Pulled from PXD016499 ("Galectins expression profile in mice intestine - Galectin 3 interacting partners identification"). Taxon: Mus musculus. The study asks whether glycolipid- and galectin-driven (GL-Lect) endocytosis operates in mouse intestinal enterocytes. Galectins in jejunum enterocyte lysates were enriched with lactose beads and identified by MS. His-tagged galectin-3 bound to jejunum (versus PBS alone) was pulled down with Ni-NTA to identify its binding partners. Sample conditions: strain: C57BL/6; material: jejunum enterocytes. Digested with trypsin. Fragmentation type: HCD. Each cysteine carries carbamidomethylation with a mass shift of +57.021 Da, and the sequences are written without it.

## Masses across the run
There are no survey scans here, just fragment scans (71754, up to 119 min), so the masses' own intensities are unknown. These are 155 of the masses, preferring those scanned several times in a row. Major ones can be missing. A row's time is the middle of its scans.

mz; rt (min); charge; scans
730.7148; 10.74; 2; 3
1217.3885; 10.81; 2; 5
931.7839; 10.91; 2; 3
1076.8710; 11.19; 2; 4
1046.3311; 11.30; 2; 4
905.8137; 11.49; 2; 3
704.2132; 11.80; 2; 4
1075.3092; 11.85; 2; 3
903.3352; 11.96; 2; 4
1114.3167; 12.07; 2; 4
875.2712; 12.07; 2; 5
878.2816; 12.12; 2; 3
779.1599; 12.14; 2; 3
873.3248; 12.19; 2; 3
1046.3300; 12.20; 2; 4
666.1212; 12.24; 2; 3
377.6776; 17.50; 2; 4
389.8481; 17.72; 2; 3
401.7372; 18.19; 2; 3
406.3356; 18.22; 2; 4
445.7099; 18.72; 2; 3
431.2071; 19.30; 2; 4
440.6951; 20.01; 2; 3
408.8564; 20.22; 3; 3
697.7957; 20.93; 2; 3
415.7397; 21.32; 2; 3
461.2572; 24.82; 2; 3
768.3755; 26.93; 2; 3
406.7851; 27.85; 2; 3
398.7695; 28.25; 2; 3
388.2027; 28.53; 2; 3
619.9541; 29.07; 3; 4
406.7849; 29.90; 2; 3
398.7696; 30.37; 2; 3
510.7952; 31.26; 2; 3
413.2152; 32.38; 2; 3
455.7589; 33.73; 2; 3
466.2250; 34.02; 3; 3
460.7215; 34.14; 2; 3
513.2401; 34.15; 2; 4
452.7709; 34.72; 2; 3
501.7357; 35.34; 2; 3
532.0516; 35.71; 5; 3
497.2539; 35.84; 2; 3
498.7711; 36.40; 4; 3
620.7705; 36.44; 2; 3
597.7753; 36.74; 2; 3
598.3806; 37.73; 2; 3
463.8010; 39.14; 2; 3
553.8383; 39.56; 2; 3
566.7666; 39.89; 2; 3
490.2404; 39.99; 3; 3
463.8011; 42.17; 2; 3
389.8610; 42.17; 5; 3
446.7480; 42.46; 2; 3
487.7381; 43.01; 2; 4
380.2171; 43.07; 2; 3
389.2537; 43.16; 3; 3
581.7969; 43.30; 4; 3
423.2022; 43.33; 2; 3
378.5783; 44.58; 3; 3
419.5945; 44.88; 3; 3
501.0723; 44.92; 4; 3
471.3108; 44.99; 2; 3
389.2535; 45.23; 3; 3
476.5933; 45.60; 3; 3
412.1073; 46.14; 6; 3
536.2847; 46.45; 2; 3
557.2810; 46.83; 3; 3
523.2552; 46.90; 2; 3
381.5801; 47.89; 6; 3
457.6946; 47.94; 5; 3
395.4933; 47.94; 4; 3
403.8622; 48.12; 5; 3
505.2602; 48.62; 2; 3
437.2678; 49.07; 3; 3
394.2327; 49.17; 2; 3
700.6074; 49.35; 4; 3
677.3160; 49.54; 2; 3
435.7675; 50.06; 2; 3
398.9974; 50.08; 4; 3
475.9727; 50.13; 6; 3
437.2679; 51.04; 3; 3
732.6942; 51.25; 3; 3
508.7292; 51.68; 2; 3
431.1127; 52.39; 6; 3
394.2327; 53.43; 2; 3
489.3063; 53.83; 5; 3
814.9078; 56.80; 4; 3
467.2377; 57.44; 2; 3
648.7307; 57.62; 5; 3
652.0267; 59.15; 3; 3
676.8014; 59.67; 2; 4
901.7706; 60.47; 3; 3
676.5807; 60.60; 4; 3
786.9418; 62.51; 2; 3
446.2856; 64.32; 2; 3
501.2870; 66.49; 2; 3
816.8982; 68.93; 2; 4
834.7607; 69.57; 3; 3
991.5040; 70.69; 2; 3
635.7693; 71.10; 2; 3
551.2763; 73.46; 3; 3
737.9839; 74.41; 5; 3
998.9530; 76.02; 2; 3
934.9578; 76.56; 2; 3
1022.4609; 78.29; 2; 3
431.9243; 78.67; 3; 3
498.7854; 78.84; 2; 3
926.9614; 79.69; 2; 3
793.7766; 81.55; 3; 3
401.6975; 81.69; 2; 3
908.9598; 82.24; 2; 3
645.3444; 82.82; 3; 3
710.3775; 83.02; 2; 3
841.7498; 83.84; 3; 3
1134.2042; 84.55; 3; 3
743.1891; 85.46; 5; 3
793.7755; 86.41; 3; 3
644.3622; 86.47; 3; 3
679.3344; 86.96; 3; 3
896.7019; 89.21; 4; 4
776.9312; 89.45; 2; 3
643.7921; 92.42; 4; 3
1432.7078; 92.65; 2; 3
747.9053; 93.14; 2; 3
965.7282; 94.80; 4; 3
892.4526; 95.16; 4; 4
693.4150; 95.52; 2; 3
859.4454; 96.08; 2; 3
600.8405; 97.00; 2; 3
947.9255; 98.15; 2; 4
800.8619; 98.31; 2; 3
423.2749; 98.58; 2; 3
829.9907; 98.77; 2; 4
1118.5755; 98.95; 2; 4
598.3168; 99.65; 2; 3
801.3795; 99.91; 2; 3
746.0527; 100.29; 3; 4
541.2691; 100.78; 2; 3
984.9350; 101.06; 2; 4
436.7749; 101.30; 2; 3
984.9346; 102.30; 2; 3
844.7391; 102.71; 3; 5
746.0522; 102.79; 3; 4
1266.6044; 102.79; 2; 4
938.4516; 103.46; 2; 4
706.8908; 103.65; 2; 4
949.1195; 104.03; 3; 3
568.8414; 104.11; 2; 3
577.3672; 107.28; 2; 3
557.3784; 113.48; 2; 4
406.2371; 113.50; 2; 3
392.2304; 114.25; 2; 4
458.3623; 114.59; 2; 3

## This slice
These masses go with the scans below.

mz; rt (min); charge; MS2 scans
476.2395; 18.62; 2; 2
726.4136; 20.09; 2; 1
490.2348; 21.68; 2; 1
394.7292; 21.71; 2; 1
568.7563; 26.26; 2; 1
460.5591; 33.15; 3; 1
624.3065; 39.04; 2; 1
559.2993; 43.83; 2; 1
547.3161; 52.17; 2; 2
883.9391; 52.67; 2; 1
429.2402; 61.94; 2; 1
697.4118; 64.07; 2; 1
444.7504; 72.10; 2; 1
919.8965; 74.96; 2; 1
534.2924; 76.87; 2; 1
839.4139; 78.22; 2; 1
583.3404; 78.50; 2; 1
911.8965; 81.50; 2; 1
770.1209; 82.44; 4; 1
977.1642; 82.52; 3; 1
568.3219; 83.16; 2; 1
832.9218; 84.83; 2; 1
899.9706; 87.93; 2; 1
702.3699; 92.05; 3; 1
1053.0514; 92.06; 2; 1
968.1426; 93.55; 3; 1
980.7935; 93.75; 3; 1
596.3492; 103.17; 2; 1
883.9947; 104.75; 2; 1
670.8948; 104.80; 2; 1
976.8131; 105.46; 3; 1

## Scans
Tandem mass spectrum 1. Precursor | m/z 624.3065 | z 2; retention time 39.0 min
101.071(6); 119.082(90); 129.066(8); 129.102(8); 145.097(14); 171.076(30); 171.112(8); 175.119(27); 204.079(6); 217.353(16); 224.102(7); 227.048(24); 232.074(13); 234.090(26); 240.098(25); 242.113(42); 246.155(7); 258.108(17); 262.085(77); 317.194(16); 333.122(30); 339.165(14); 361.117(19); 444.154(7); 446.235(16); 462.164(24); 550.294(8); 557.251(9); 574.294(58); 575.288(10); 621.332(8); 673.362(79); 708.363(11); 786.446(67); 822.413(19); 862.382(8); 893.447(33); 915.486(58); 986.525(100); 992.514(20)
Peak identities: y1 = 175.119, y2 = 246.155, y3 = 317.194, y4 = 446.235, y5 = 574.294, y6 = 673.362, y7 = 786.446, y8 = 915.486, y9 = 986.525, b2 = 262.085, b3 = 333.122, b4 = 462.164, b4-H2O = 444.154, a2 = 234.090, int CA-CO = 204.079, int CA = 232.074, int QE-H2O = 240.098, int QE = 258.108, int CAE = 361.117, immonium Q = 101.071
Assignment: TCAELVQEAAR
Estimated probability: 99%

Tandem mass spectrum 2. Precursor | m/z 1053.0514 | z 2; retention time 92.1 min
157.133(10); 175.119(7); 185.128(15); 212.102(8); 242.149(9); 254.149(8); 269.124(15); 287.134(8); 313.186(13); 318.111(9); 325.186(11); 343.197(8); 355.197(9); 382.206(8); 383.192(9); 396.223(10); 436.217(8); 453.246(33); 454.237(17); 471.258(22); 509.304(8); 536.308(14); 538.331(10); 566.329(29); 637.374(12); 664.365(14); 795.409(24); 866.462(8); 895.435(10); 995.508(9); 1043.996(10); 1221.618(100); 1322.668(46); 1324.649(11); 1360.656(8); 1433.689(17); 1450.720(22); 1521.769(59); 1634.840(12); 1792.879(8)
Peak identities: y4 = 536.308, y5 = 664.365, y6 = 795.409, y8 = 995.508, y10 = 1221.618, y11 = 1322.668, y12 = 1450.720, y13 = 1521.769, y14 = 1634.840, b2 = 185.128, b3 = 313.186, b5 = 471.258, y12-NH3 = 1433.689, b5-H2O = 453.246, b5-NH3 = 454.237, b6-H2O = 566.329, b7-H2O = 637.374, b9-H2O = 866.462, a2 = 157.133, int LQ = 242.149, int QGT-H2O = 269.124, int QGT = 287.134, int GTIA = 343.197
Assignment: ALQGTIAQTPETVMQFLEK
Estimated probability: 99%

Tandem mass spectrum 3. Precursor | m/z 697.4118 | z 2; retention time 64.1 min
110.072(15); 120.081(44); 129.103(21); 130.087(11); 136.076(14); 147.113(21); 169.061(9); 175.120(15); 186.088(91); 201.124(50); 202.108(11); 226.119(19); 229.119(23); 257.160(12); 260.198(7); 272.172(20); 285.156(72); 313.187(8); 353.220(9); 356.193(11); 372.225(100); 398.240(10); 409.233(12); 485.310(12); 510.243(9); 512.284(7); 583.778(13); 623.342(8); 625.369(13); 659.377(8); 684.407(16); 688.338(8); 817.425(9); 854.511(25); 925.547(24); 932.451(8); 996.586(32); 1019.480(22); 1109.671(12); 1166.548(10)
Peak identities: y1 = 147.113, y3 = 372.225, y4 = 485.310, y6 = 684.407, y8 = 854.511, y9 = 925.547, y10 = 996.586, y11 = 1109.671, b2 = 186.088, b3 = 285.156, b4 = 398.240, y1-H2O = 129.103, y1-NH3 = 130.087, b2-NH3 = 169.061, a3 = 257.160, int PQ = 226.119, int LAQ = 313.187
Assignment: ANVIAAGLAQIPQK
Estimated probability: 99%
Further peaks fit a co-eluting peptide: DLFSDGHSEFLK [z=2] - b2 = 229.119, y2 = 260.198, y5 = 623.342, y7 = 817.425, y8 = 932.451, y9 = 1019.480, y10 = 1166.548

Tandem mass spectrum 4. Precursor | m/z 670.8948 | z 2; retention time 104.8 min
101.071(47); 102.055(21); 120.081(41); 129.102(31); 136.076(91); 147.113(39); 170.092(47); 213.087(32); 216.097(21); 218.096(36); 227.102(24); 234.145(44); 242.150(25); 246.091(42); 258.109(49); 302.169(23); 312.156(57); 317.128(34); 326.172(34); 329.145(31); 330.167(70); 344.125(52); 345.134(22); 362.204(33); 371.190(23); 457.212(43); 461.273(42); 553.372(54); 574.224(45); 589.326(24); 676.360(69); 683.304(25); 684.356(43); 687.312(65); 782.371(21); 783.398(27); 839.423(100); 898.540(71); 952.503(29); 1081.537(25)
Peak identities: y1 = 147.113, y5 = 553.372, y8 = 898.540, b3 = 330.167, y1-H2O = 129.102, b3-H2O = 312.156, a1 = 102.055, a3 = 302.169, immonium F = 120.081
Assignment: [+42.0106]-SSILPFTPPIVK
Estimated probability: 80%
Further peaks fit a co-eluting peptide: NMAEQIIQEIYSQVQSK [z=3] - y2 = 234.145, b2 = 246.091, b3 = 317.128, y3 = 362.204, y4 = 461.273, y5 = 589.326, y6 = 676.360, b6 = 687.312, y7 = 839.423

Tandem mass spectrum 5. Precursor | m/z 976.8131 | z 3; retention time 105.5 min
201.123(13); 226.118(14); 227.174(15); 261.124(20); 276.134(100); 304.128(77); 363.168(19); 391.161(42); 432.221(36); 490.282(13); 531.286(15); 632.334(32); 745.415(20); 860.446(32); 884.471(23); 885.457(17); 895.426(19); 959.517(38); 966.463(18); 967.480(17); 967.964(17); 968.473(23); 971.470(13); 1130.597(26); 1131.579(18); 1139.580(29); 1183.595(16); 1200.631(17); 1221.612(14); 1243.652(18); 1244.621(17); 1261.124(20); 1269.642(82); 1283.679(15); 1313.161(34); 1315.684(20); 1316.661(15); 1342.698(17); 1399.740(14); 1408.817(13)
Peak identities: y4 = 432.221, y5 = 531.286, y6 = 632.334, y7 = 745.415, y8 = 860.446, y9 = 959.517, y12 = 1315.684, y20++ = 1139.580, y22++ = 1269.642, y23++ = 1313.161, b2 = 304.128, b3 = 391.161, y16-NH3++ = 885.457, y22-NH3++ = 1261.124, a2 = 276.134, a3 = 363.168, int TV = 201.123, int PY = 261.124
Assignment: [+26.0157]-NYSPYYNTIDDLKDQIVDLTVGNNK
Estimated probability: 35%

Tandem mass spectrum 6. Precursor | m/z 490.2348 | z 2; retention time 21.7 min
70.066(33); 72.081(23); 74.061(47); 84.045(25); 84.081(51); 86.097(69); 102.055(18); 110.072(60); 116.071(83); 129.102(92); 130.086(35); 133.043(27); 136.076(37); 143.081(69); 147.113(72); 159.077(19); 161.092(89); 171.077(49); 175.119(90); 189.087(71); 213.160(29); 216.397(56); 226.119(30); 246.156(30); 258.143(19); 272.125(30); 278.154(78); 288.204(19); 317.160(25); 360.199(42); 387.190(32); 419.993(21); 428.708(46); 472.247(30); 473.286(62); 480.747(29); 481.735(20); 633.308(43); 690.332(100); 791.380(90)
Peak identities: y1 = 175.119, y2 = 246.156, y3 = 360.199, y4 = 473.286, y5 = 633.308, y5++ = 317.160, y6 = 690.332, y7 = 791.380, b2 = 189.087, y7-H2O++ = 387.190, b2-H2O = 171.077, b3-H2O = 272.125, a2 = 161.092, int TG = 159.077, immonium T = 74.061, immonium L/I = 86.097, immonium C(cam) = 133.043
Assignment: STTGCLNAR
Estimated probability: 99%

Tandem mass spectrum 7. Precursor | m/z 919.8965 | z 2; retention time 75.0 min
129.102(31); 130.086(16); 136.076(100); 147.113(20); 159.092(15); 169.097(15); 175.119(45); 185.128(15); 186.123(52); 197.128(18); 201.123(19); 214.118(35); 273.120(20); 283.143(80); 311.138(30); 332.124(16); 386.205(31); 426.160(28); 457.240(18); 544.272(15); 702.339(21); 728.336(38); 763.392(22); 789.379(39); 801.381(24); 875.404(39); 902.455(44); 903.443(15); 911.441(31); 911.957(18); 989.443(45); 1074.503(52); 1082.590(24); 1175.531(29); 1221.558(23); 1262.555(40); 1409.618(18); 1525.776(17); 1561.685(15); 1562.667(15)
Peak identities: y1 = 175.119, y6 = 728.336, y7 = 875.404, y8 = 989.443, y9 = 1175.531, y10 = 1262.555, y11 = 1409.618, b2 = 214.118, b3-H2O = 283.143, a2 = 186.123, int YF = 311.138, immonium Y = 136.076, immonium W = 159.092
Assignment: NVSEM[+15.9949]SWNFGGEYFR
Estimated probability: 99%

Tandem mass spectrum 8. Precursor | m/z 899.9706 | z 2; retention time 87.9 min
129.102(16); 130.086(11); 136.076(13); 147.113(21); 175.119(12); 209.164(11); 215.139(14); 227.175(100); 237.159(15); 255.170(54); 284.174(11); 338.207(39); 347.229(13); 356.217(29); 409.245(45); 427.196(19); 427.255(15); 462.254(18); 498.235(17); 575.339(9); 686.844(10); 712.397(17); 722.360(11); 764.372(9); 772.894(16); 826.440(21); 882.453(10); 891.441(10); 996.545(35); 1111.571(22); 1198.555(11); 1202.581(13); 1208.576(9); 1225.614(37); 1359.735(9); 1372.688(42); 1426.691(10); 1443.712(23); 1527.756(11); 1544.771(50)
Peak identities: y1 = 147.113, y3 = 347.229, y4 = 462.254, y5 = 575.339, y6 = 712.397, y7 = 826.440, y9 = 996.545, y10 = 1111.571, y11 = 1225.614, y12 = 1372.688, y12++ = 686.844, y13 = 1443.712, y13++ = 722.360, y14 = 1544.771, y14++ = 772.894, b2 = 255.170, b3 = 356.217, b4 = 427.255, y1-H2O = 129.102, y1-NH3 = 130.086, y13-NH3 = 1426.691, y14-NH3++ = 764.372, b2-H2O = 237.159, b3-H2O = 338.207, b4-H2O = 409.245, a2 = 227.175, int IT = 215.139
Assignment: [+42.0106]-VITAFNDGLNHLDSLK
Estimated probability: 80%

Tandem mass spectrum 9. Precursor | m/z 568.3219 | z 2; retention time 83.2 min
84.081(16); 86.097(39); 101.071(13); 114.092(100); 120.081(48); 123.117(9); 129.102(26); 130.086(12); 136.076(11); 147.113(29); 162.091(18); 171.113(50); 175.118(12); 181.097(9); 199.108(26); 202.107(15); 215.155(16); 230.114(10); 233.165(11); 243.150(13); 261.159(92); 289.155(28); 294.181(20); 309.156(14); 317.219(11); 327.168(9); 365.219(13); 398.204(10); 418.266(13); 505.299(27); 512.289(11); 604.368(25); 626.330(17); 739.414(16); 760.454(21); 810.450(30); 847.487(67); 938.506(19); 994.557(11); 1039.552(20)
Peak identities: y1 = 147.113, y3 = 317.219, y4 = 418.266, y5 = 505.299, y6 = 604.368, y8 = 760.454, y9 = 847.487, y10 = 994.557, b2 = 289.155, y1-H2O = 129.102, y1-NH3 = 130.086, a1 = 114.092, a2 = 261.159, int GL = 171.113, immonium K-NH3 = 84.081, immonium L/I = 86.097, immonium F = 120.081
Assignment: [+42.0106]-VFSGVVSTGLK
Estimated probability: 85%

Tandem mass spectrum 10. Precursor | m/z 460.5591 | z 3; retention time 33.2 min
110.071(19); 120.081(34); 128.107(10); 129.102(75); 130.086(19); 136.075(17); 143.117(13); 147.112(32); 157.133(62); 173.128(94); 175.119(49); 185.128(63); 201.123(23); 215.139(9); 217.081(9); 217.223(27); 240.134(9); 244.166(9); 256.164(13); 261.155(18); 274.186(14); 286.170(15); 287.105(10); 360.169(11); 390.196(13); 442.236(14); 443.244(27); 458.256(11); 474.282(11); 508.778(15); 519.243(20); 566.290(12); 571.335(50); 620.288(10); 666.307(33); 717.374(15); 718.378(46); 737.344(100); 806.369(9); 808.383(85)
Peak identities: y1 = 175.119, y3 = 474.282, y4 = 571.335, y4++ = 286.170, y7++ = 458.256, y8++ = 508.778, y9++ = 566.290
Assignment: M[+15.9949]TDTSEKPLWR
Estimated probability: 90%
Further peaks fit a co-eluting peptide: IAAFEEGGK [z=2] - y1 = 147.112, b2 = 185.128, b3 = 256.164, y3 = 261.155, y4 = 390.196, y5 = 519.243, y6 = 666.307, y7 = 737.344, y8 = 808.383

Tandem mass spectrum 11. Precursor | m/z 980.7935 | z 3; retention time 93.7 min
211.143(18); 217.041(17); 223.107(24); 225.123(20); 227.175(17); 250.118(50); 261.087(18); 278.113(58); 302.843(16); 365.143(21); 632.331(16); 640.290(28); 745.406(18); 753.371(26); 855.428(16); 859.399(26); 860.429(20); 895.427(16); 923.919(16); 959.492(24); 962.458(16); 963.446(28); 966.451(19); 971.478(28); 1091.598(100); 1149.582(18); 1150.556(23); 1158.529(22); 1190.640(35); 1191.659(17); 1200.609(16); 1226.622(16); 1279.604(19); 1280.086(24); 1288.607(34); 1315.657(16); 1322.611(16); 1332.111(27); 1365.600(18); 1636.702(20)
Peak identities: y6 = 632.331, y7 = 745.406, y8 = 860.429, y9 = 959.492, y12 = 1315.657, y15++ = 855.428, y20++ = 1158.529, y22++ = 1288.607, y23++ = 1332.111, b2 = 278.113, b3 = 365.143, y22-H2O++ = 1279.604, y22-NH3++ = 1280.086, b2-NH3 = 261.087, a2 = 250.118
Assignment: NYSPYYNTIDDLKDQIVDLTVGNNK, carrying a potassium ion in place of a proton (+37.956 Da) at an undetermined site
Estimated probability: 40%

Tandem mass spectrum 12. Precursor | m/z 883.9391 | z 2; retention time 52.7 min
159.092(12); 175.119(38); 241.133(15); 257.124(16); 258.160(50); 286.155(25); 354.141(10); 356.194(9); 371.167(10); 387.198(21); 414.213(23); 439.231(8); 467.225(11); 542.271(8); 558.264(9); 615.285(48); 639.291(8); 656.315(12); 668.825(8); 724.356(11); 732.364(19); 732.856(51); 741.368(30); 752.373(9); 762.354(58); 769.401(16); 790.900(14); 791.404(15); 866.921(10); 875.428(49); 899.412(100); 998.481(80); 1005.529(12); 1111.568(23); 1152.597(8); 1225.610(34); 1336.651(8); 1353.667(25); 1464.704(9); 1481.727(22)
Peak identities: y1 = 175.119, y3 = 387.198, y5 = 558.264, y6 = 615.285, y7 = 762.354, y8 = 899.412, y9 = 998.481, y10 = 1111.568, y11 = 1225.610, y12 = 1353.667, y13 = 1481.727, y13++ = 741.368, y14++ = 790.900, b2 = 286.155, b3 = 414.213, b4 = 542.271, b5 = 656.315, b6 = 769.401, b8 = 1005.529, b9 = 1152.597, y12-NH3 = 1336.651, y12-NH3++ = 668.825, y13-NH3 = 1464.704, y13-H2O++ = 732.364, y13-NH3++ = 732.856, b5-NH3 = 639.291, b6-NH3 = 752.373, a2 = 258.160, p-NH3++ = 875.428, int QQ = 257.124, int VQQ = 356.194, int QQN = 371.167, immonium W = 159.092, y14++ iso1 = 791.404
Assignment: WVQQNIVHFGGNPDR
Estimated probability: 99%

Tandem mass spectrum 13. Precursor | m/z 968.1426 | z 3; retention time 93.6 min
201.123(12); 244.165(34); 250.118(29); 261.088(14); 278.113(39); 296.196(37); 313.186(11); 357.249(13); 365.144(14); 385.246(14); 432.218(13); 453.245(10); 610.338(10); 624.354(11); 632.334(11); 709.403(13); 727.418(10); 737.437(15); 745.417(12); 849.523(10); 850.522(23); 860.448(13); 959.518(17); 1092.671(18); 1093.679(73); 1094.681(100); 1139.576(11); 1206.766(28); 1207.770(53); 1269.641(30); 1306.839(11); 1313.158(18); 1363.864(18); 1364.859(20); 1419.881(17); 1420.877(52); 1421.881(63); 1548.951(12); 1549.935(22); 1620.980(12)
Peak identities: y4 = 432.218, y6 = 632.334, y7 = 745.417, y8 = 860.448, y9 = 959.518, y20++ = 1139.576, y22++ = 1269.641, y23++ = 1313.158, b2 = 278.113, b3 = 365.144, y7-H2O = 727.418, b2-NH3 = 261.088, a2 = 250.118
Assignment: NYSPYYNTIDDLKDQIVDLTVGNNK
Estimated probability: 90%

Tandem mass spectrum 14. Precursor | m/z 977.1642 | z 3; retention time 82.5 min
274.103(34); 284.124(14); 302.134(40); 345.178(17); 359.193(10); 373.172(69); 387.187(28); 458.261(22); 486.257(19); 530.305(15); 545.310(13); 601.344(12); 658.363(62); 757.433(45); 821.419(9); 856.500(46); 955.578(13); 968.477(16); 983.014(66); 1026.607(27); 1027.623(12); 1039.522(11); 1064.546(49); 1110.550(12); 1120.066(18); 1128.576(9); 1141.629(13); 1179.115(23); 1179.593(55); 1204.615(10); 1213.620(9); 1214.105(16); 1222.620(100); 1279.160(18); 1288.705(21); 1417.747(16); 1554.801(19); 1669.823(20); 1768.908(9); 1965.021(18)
Peak identities: y6 = 530.305, y7 = 601.344, y8 = 658.363, y9 = 757.433, y10 = 856.500, y11 = 955.578, y12 = 1026.607, y13 = 1141.629, y14 = 1288.705, y15 = 1417.747, y16 = 1554.801, y17 = 1669.823, y18 = 1768.908, y20 = 1965.021, y20++ = 983.014, y21++ = 1064.546, y22++ = 1128.576, y24++ = 1222.620, y25++ = 1279.160, b3 = 302.134, b4 = 373.172, b5 = 486.257, y22-NH3++ = 1120.066, y24-H2O++ = 1213.620, y24-NH3++ = 1214.105, b3-H2O = 284.124, a4 = 345.178, a5 = 458.261, int SDA = 274.103, int SDAI = 387.187
Assignment: VSDAISTQYPVVDHEFDAVVVGAGGAGLR
Estimated probability: 99%

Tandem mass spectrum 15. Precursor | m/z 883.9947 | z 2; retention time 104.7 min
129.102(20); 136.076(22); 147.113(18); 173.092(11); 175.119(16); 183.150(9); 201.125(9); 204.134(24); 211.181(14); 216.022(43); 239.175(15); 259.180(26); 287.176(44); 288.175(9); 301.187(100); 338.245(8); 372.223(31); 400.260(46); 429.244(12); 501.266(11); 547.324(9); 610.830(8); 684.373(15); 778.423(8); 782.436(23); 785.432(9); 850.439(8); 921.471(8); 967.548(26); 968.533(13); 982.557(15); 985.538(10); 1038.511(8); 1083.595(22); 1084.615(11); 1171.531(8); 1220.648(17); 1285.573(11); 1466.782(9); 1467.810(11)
Peak identities: y1 = 147.113, y2 = 204.134, y3 = 301.187, y4 = 372.223, y5 = 501.266, y8 = 782.436, y10 = 982.557, y11 = 1083.595, y12 = 1220.648, y12++ = 610.830, y13++ = 684.373, b2 = 287.176, b3 = 400.260, b4 = 547.324, b6 = 785.432, b8 = 985.538, b13 = 1466.782, y1-H2O = 129.102, b8-H2O = 967.548, a2 = 259.180
Assignment: [+26.0157]-LFLFHTSLPIAEAPGK
Estimated probability: 90%

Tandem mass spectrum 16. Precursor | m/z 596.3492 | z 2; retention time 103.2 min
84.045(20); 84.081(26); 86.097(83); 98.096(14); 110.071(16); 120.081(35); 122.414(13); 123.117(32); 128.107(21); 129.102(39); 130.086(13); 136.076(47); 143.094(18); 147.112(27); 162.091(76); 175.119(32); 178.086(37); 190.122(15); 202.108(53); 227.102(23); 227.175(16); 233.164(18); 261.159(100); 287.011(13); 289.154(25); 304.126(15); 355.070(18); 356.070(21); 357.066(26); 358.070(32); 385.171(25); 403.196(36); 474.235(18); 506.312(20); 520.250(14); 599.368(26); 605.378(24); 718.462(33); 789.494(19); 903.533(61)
Peak identities: y1 = 175.119, y4 = 506.312, y5 = 605.378, y6 = 718.462, y7 = 789.494, y8 = 903.533, b2 = 289.154, b3 = 403.196, b4 = 474.235, a1 = 98.096, a2 = 261.159, immonium L/I = 86.097, immonium F = 120.081, immonium Y = 136.076
Assignment: [+26.0157]-VYNALVAFIR
Estimated probability: 85%

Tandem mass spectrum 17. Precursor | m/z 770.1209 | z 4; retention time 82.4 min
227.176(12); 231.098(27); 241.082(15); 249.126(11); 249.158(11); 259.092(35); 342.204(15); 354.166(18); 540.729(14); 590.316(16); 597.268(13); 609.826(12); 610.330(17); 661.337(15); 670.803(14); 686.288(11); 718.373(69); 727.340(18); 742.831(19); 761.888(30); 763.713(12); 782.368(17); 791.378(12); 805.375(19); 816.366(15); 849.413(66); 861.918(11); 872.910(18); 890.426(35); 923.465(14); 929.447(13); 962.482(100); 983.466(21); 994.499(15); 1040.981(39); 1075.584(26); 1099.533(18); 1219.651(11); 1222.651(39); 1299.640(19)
Peak identities: y6 = 590.316, y8 = 718.373, y9 = 849.413, y11 = 1075.584, y12 = 1222.651, b2 = 259.092, b2-H2O = 241.082, b3-H2O = 354.166, a2 = 231.098, int II = 227.176
Assignment: EELYQGDAFHQADTHIFIIMGASGDLAK
Estimated probability: 90%

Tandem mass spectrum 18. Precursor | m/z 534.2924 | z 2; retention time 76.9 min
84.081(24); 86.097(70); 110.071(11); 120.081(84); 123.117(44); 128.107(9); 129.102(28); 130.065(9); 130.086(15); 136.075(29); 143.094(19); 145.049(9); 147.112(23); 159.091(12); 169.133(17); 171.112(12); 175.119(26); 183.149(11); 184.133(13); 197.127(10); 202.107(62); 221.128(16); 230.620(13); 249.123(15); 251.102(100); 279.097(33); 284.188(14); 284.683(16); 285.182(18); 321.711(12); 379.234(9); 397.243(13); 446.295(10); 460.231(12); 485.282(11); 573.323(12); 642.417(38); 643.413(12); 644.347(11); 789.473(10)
Peak identities: y1 = 147.112, y4 = 446.295, y6 = 642.417, y6++ = 321.711, b2 = 279.097, y1-H2O = 129.102, y1-NH3 = 130.086, a2 = 251.102, int PV-CO = 169.133, int PV = 197.127, int PVSL = 397.243, immonium K-NH3 = 84.081, immonium L/I = 86.097, immonium F = 120.081, immonium Y = 136.075
Assignment: DYFPVSLVK
Estimated probability: 95%

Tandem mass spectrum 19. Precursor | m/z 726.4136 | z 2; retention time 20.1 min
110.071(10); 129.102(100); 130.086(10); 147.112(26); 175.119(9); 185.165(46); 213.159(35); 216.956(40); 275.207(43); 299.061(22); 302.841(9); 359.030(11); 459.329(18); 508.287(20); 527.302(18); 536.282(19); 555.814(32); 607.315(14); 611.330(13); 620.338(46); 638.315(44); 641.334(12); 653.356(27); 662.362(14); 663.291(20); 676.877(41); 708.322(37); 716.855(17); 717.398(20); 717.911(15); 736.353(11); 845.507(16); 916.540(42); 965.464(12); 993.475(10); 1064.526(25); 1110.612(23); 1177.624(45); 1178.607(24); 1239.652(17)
Peak identities: y1 = 147.112, y2 = 275.207, y4 = 459.329, y7 = 845.507, y8 = 916.540, y9++ = 527.302, y10 = 1110.612, y10++ = 555.814, y11 = 1239.652, y11++ = 620.338, y12++ = 676.877, b2 = 213.159, b5 = 536.282, b6 = 607.315, b7 = 736.353, b9 = 993.475, b10 = 1064.526, b11 = 1177.624, b12++ = 653.356, y1-H2O = 129.102, y1-NH3 = 130.086, y11-H2O++ = 611.330, a2 = 185.165, a5 = 508.287, p-H2O++ = 717.398, p-NH3++ = 717.911, immonium H = 110.071
Assignment: VLEGHAEKEALKK
Estimated probability: 99%

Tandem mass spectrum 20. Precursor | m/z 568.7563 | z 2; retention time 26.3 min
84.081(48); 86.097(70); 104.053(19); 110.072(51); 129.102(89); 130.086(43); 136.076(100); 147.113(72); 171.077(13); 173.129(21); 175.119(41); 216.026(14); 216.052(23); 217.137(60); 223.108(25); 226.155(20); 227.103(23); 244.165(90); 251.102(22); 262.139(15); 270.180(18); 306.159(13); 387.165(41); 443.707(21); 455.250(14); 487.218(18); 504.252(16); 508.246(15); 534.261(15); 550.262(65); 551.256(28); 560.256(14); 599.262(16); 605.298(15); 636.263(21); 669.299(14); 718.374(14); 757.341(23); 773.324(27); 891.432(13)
Peak identities: y1 = 147.113, y2 = 262.139, y5 = 636.263, y6 = 773.324, y6++ = 387.165, y7++ = 443.707, y8++ = 487.218, b2 = 251.102, y1-H2O = 129.102, y1-NH3 = 130.086, a2 = 223.108, immonium K-NH3 = 84.081, immonium L/I = 86.097, immonium M = 104.053, immonium H = 110.072, immonium Y = 136.076
Assignment: YSLHENMDK
Estimated probability: 99%

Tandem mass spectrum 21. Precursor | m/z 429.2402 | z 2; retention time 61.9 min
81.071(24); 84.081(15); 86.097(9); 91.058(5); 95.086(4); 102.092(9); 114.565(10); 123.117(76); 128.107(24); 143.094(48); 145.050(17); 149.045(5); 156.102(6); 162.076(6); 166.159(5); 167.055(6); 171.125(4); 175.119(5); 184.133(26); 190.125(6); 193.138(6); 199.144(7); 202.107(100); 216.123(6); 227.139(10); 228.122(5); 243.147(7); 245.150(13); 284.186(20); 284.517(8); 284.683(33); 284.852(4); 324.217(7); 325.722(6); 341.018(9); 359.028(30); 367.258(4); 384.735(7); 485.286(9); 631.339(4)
Peak identities: none
Assignment: unknown

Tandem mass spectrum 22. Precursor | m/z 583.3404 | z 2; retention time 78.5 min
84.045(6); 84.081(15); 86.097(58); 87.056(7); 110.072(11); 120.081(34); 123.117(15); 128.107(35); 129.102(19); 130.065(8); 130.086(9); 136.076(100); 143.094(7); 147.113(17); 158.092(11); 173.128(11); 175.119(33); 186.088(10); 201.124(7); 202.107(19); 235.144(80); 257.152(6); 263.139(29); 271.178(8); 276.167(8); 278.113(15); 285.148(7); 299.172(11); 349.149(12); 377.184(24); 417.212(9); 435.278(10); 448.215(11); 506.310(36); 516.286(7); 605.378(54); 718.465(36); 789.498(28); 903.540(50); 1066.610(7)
Compared with scan 16, this peptide measures about 26.02 Da lighter. The peaks in common include that scan's y1, y4, y5, y6, y7 and y8. Shifted by that mass: that scan's b2 to 263.139, b3 to 377.184, b4 to 448.215.
Peak identities: y1 = 175.119, y3 = 435.278, y4 = 506.310, y5 = 605.378, y6 = 718.465, y7 = 789.498, y8 = 903.540, y9 = 1066.610, b2 = 263.139, b3 = 377.184, b4 = 448.215, y1-NH3 = 158.092, y2-NH3 = 271.178, a2 = 235.144, int NA = 186.088, int YN = 278.113, int NAL = 299.172, int YNA = 349.149, immonium L/I = 86.097, immonium N = 87.056, immonium F = 120.081, immonium Y = 136.076
Assignment: VYNALVAFIR
Estimated probability: 99%

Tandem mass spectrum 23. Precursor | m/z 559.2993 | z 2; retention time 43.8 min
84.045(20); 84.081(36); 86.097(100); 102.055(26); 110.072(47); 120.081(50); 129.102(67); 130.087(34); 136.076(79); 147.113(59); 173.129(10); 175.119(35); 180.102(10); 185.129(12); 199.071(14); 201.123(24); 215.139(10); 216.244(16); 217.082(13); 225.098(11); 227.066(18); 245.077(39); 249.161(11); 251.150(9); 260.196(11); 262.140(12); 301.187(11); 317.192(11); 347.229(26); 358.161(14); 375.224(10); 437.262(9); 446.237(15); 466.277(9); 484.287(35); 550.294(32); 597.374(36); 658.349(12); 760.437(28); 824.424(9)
Peak identities: y1 = 147.113, y2 = 260.196, y3 = 347.229, y4 = 484.287, y5 = 597.374, y6 = 760.437, y7++ = 437.262, b2 = 245.077, b3 = 358.161, y1-H2O = 129.102, y1-NH3 = 130.087, y4-H2O = 466.277, b2-H2O = 227.066, a1 = 102.055, a2 = 217.082, p-H2O++ = 550.294, int SL-CO = 173.129, int SL = 201.123, int HS = 225.098, int LH = 251.150, immonium E-H2O = 84.045, immonium K-NH3 = 84.081, immonium L/I = 86.097, immonium H = 110.072, immonium Y = 136.076
Assignment: EDLYLHSLK
Estimated probability: 99%

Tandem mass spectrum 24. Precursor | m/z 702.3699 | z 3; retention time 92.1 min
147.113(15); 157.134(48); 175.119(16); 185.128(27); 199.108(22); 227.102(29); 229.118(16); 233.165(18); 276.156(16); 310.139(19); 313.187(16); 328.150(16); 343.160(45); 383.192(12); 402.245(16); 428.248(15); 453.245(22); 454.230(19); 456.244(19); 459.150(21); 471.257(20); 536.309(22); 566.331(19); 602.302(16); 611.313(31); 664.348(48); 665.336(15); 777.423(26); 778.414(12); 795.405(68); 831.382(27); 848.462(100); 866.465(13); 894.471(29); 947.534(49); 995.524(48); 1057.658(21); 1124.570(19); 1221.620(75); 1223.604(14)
The same neutral mass as scan 2, in a different charge state and at about the same time. Shared peaks include scan 2's b2, b3, b5, y4, y6, y8 and y10.
Peak identities: y1 = 147.113, y2 = 276.156, y4 = 536.309, y6 = 795.405, y7 = 894.471, y8 = 995.524, y9 = 1124.570, y10 = 1221.620, y10++ = 611.313, b2 = 185.128, b3 = 313.187, b5 = 471.257, y10-H2O++ = 602.302, b5-H2O = 453.245, b5-NH3 = 454.230, b6-H2O = 566.331, b9-H2O = 866.465, a2 = 157.134, int TP = 199.108, int PE = 227.102, int TPE-H2O = 310.139, int TPE = 328.150
Assignment: ALQGTIAQTPETVMQFLEK
Estimated probability: 99%
Further peaks fit a co-eluting peptide: LDNLVAIFDINR [z=2] - y1 = 175.119, b2 = 229.118, b3 = 343.160, y3 = 402.245, b4 = 456.244, y6 = 777.423, y7 = 848.462, y8 = 947.534

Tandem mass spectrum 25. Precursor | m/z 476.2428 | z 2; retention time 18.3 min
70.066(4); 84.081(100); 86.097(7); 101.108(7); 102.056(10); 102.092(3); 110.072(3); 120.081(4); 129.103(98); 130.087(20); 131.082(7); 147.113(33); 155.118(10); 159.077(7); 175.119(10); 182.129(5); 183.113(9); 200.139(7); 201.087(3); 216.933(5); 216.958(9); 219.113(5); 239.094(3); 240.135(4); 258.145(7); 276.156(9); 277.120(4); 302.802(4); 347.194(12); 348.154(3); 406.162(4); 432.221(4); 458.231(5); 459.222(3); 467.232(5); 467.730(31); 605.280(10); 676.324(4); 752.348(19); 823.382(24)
Peak identities: y1 = 147.113, y2 = 276.156, y3 = 347.194, y5 = 605.280, y6 = 752.348, y7 = 823.382, b2 = 200.139, b6 = 676.324, y1-H2O = 129.103, y1-NH3 = 130.087, y2-H2O = 258.145, b2-H2O = 182.129, b2-NH3 = 183.113, b4-NH3 = 459.222, a1 = 101.108, p-H2O++ = 467.232, p-NH3++ = 467.730, int EA = 201.087, int AF = 219.113, int FE = 277.120, int AFE = 348.154, int FEE = 406.162, immonium K-NH3 = 84.081, immonium E = 102.056, immonium F = 120.081
Assignment: KAFEEAEK
Estimated probability: 99%

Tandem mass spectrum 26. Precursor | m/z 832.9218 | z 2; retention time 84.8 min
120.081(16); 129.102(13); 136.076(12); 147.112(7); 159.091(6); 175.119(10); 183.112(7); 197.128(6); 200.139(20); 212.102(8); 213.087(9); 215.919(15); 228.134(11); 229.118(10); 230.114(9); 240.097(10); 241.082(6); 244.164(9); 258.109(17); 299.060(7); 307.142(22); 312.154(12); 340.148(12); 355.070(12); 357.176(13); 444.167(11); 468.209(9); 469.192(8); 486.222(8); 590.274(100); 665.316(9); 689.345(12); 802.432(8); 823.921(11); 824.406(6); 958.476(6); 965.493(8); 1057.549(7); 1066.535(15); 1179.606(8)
Peak identities: y1 = 147.112, y2 = 307.142, y4 = 590.274, y5 = 689.345, y6 = 802.432, y7 = 965.493, y8 = 1066.535, y9 = 1179.606, b2 = 258.109, b3 = 357.176, b4 = 486.222, y1-H2O = 129.102, b2-H2O = 240.097, b2-NH3 = 241.082, b3-NH3 = 340.148, b4-H2O = 468.209, b4-NH3 = 469.192, b8-H2O = 958.476, b9-H2O = 1057.549, a2 = 230.114, p-H2O++ = 823.921, p-NH3++ = 824.406, int VP = 197.128, int EV = 229.118, int PWC = 444.167, immonium Y = 136.076, immonium W = 159.091
Assignment: QEVEITYLVPWCK
Estimated probability: 99%

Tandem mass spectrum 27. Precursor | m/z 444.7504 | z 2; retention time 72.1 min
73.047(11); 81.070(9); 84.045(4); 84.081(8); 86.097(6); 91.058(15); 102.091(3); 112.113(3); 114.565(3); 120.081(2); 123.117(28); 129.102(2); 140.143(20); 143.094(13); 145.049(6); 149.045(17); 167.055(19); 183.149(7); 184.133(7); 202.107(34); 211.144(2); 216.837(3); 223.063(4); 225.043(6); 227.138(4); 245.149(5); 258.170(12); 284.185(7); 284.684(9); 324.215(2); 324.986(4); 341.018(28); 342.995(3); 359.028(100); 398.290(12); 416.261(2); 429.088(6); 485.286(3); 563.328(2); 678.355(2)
Peak identities: y3 = 416.261, y4 = 563.328, y5 = 678.355, b2 = 211.144, a2 = 183.149, immonium Q-NH3 = 84.045, immonium L/I = 86.097, immonium F = 120.081
Assignment: LPDFLQR
Estimated probability: 90%

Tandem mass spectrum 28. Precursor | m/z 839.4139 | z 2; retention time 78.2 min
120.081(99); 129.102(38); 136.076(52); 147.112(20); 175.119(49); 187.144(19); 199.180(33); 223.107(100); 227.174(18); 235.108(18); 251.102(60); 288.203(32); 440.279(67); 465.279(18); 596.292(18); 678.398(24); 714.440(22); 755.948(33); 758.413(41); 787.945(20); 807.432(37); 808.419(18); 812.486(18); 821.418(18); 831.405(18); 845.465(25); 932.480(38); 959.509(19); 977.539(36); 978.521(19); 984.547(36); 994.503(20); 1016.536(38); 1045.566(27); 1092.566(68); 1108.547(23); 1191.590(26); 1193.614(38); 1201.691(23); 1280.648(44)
Peak identities: y1 = 175.119, y2 = 288.203, y5 = 678.398, y6 = 807.432, y8 = 977.539, y9 = 1092.566, y10 = 1193.614, y11 = 1280.648, b2 = 251.102, a2 = 223.107, int II-CO = 199.180, int II = 227.174, int FS = 235.108, immonium F = 120.081, immonium Y = 136.076
Assignment: SYFSTN[+0.9840]GIEYNIIR
Estimated probability: 98%

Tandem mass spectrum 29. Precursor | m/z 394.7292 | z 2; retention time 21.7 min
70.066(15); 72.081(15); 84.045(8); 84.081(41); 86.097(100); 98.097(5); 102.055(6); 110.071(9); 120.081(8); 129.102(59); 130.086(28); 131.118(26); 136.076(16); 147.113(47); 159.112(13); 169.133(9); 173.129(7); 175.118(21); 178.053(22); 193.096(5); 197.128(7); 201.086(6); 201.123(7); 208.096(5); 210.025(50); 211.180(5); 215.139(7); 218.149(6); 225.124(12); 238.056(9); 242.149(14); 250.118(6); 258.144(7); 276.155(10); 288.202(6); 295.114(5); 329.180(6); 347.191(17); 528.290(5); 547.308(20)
Peak identities: y1 = 147.113, y2 = 276.155, y3 = 347.191, y5 = 547.308, b2 = 242.149, y1-H2O = 129.102, y1-NH3 = 130.086, y2-H2O = 258.144, y3-H2O = 329.180, b2-NH3 = 225.124, int TV-CO = 173.129, int AE = 201.086, int TV = 201.123, immonium V = 72.081, immonium E-H2O = 84.045, immonium K-NH3 = 84.081, immonium L/I = 86.097, immonium E = 102.055
Assignment: LQTVAEK
Estimated probability: 60%

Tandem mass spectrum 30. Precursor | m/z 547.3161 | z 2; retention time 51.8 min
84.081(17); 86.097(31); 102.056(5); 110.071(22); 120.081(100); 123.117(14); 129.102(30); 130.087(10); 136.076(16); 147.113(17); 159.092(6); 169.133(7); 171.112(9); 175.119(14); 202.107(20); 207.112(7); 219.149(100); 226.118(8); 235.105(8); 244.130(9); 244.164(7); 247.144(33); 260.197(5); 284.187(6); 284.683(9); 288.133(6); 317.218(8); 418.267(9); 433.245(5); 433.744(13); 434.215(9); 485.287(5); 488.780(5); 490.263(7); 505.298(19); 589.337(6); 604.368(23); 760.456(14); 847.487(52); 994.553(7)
Compared with scan 9, the neutral mass is about 42.01 Da lighter. Recurring here: scan 9's y1, y3, y4, y5, y6, y8, y9 and y10. Shifted by that mass: scan 9's b2 to 247.144.
Peak identities: y1 = 147.113, y2 = 260.197, y3 = 317.218, y4 = 418.267, y5 = 505.298, y6 = 604.368, y8 = 760.456, y9 = 847.487, y10 = 994.553, b2 = 247.144, b5 = 490.263, b6 = 589.337, y1-H2O = 129.102, y1-NH3 = 130.087, y10-H2O++ = 488.780, a2 = 219.149, int GL = 171.112, int SGV-H2O = 226.118, int SGV = 244.130, immonium K-NH3 = 84.081, immonium L/I = 86.097, immonium F = 120.081
Assignment: VFSGVVSTGLK
Estimated probability: 99%

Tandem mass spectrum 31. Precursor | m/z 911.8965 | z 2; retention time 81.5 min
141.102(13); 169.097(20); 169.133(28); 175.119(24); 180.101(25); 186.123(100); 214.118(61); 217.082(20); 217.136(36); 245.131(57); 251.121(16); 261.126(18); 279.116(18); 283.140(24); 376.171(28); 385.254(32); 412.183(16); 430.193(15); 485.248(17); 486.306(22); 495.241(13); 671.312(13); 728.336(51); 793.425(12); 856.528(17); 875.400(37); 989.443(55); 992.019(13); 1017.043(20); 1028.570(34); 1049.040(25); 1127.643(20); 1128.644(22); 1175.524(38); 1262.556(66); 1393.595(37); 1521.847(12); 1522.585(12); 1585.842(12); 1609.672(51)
Compared with scan 7, the neutral mass is about 16.00 Da lighter. Recurring here: that scan's b2, y1, y6, y7, y8, y9 and y10. Shifted by that mass: that scan's y11 to 1393.595.
Peak identities: y1 = 175.119, y3 = 485.248, y5 = 671.312, y6 = 728.336, y7 = 875.400, y8 = 989.443, y9 = 1175.524, y10 = 1262.556, y11 = 1393.595, y13 = 1609.672, b2 = 214.118, b4 = 430.193, b3-H2O = 283.140, b4-H2O = 412.183, a2 = 186.123, int SE = 217.082
Assignment: NVSEMSWNFGGEYFR
Estimated probability: 99%
Further peaks fit a co-eluting peptide: IM[+15.9949]MFIGGPATQGPGMVVGDELKTPIR [z=3] - b2 = 261.126, y3 = 385.254, y7 = 856.528, y9 = 1028.570, y10 = 1127.643

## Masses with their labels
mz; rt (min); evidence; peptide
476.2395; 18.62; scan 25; KAFEEAEK
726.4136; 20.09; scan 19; VLEGHAEKEALKK
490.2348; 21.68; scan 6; STTGCLNAR
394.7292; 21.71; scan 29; LQTVAEK (uncertain)
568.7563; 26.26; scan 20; YSLHENMDK
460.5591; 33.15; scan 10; M[+15.9949]TDTSEKPLWR
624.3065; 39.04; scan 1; TCAELVQEAAR
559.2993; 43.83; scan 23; EDLYLHSLK
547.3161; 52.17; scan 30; VFSGVVSTGLK
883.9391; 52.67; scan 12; WVQQNIVHFGGNPDR
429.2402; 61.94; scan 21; unassigned
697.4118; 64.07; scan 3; ANVIAAGLAQIPQK
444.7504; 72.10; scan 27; LPDFLQR
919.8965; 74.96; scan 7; NVSEM[+15.9949]SWNFGGEYFR
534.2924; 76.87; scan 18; DYFPVSLVK
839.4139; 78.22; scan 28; SYFSTN[+0.9840]GIEYNIIR
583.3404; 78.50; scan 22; VYNALVAFIR
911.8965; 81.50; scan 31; NVSEMSWNFGGEYFR
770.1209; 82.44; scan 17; EELYQGDAFHQADTHIFIIMGASGDLAK
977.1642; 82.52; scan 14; VSDAISTQYPVVDHEFDAVVVGAGGAGLR
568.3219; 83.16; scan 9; [+42.0106]-VFSGVVSTGLK
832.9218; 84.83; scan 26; QEVEITYLVPWCK
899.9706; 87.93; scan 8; [+42.0106]-VITAFNDGLNHLDSLK (uncertain)
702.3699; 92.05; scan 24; ALQGTIAQTPETVMQFLEK
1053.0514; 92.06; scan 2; ALQGTIAQTPETVMQFLEK
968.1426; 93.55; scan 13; NYSPYYNTIDDLKDQIVDLTVGNNK
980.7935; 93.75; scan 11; NYSPYYNTIDDLKDQIVDLTVGNNK plus a potassium ion in place of a proton (+37.956 Da), site not determined (only a guess)
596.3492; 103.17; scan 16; [+26.0157]-VYNALVAFIR
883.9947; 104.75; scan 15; [+26.0157]-LFLFHTSLPIAEAPGK
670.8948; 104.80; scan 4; [+42.0106]-SSILPFTPPIVK (uncertain)
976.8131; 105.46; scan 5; [+26.0157]-NYSPYYNTIDDLKDQIVDLTVGNNK (only a guess)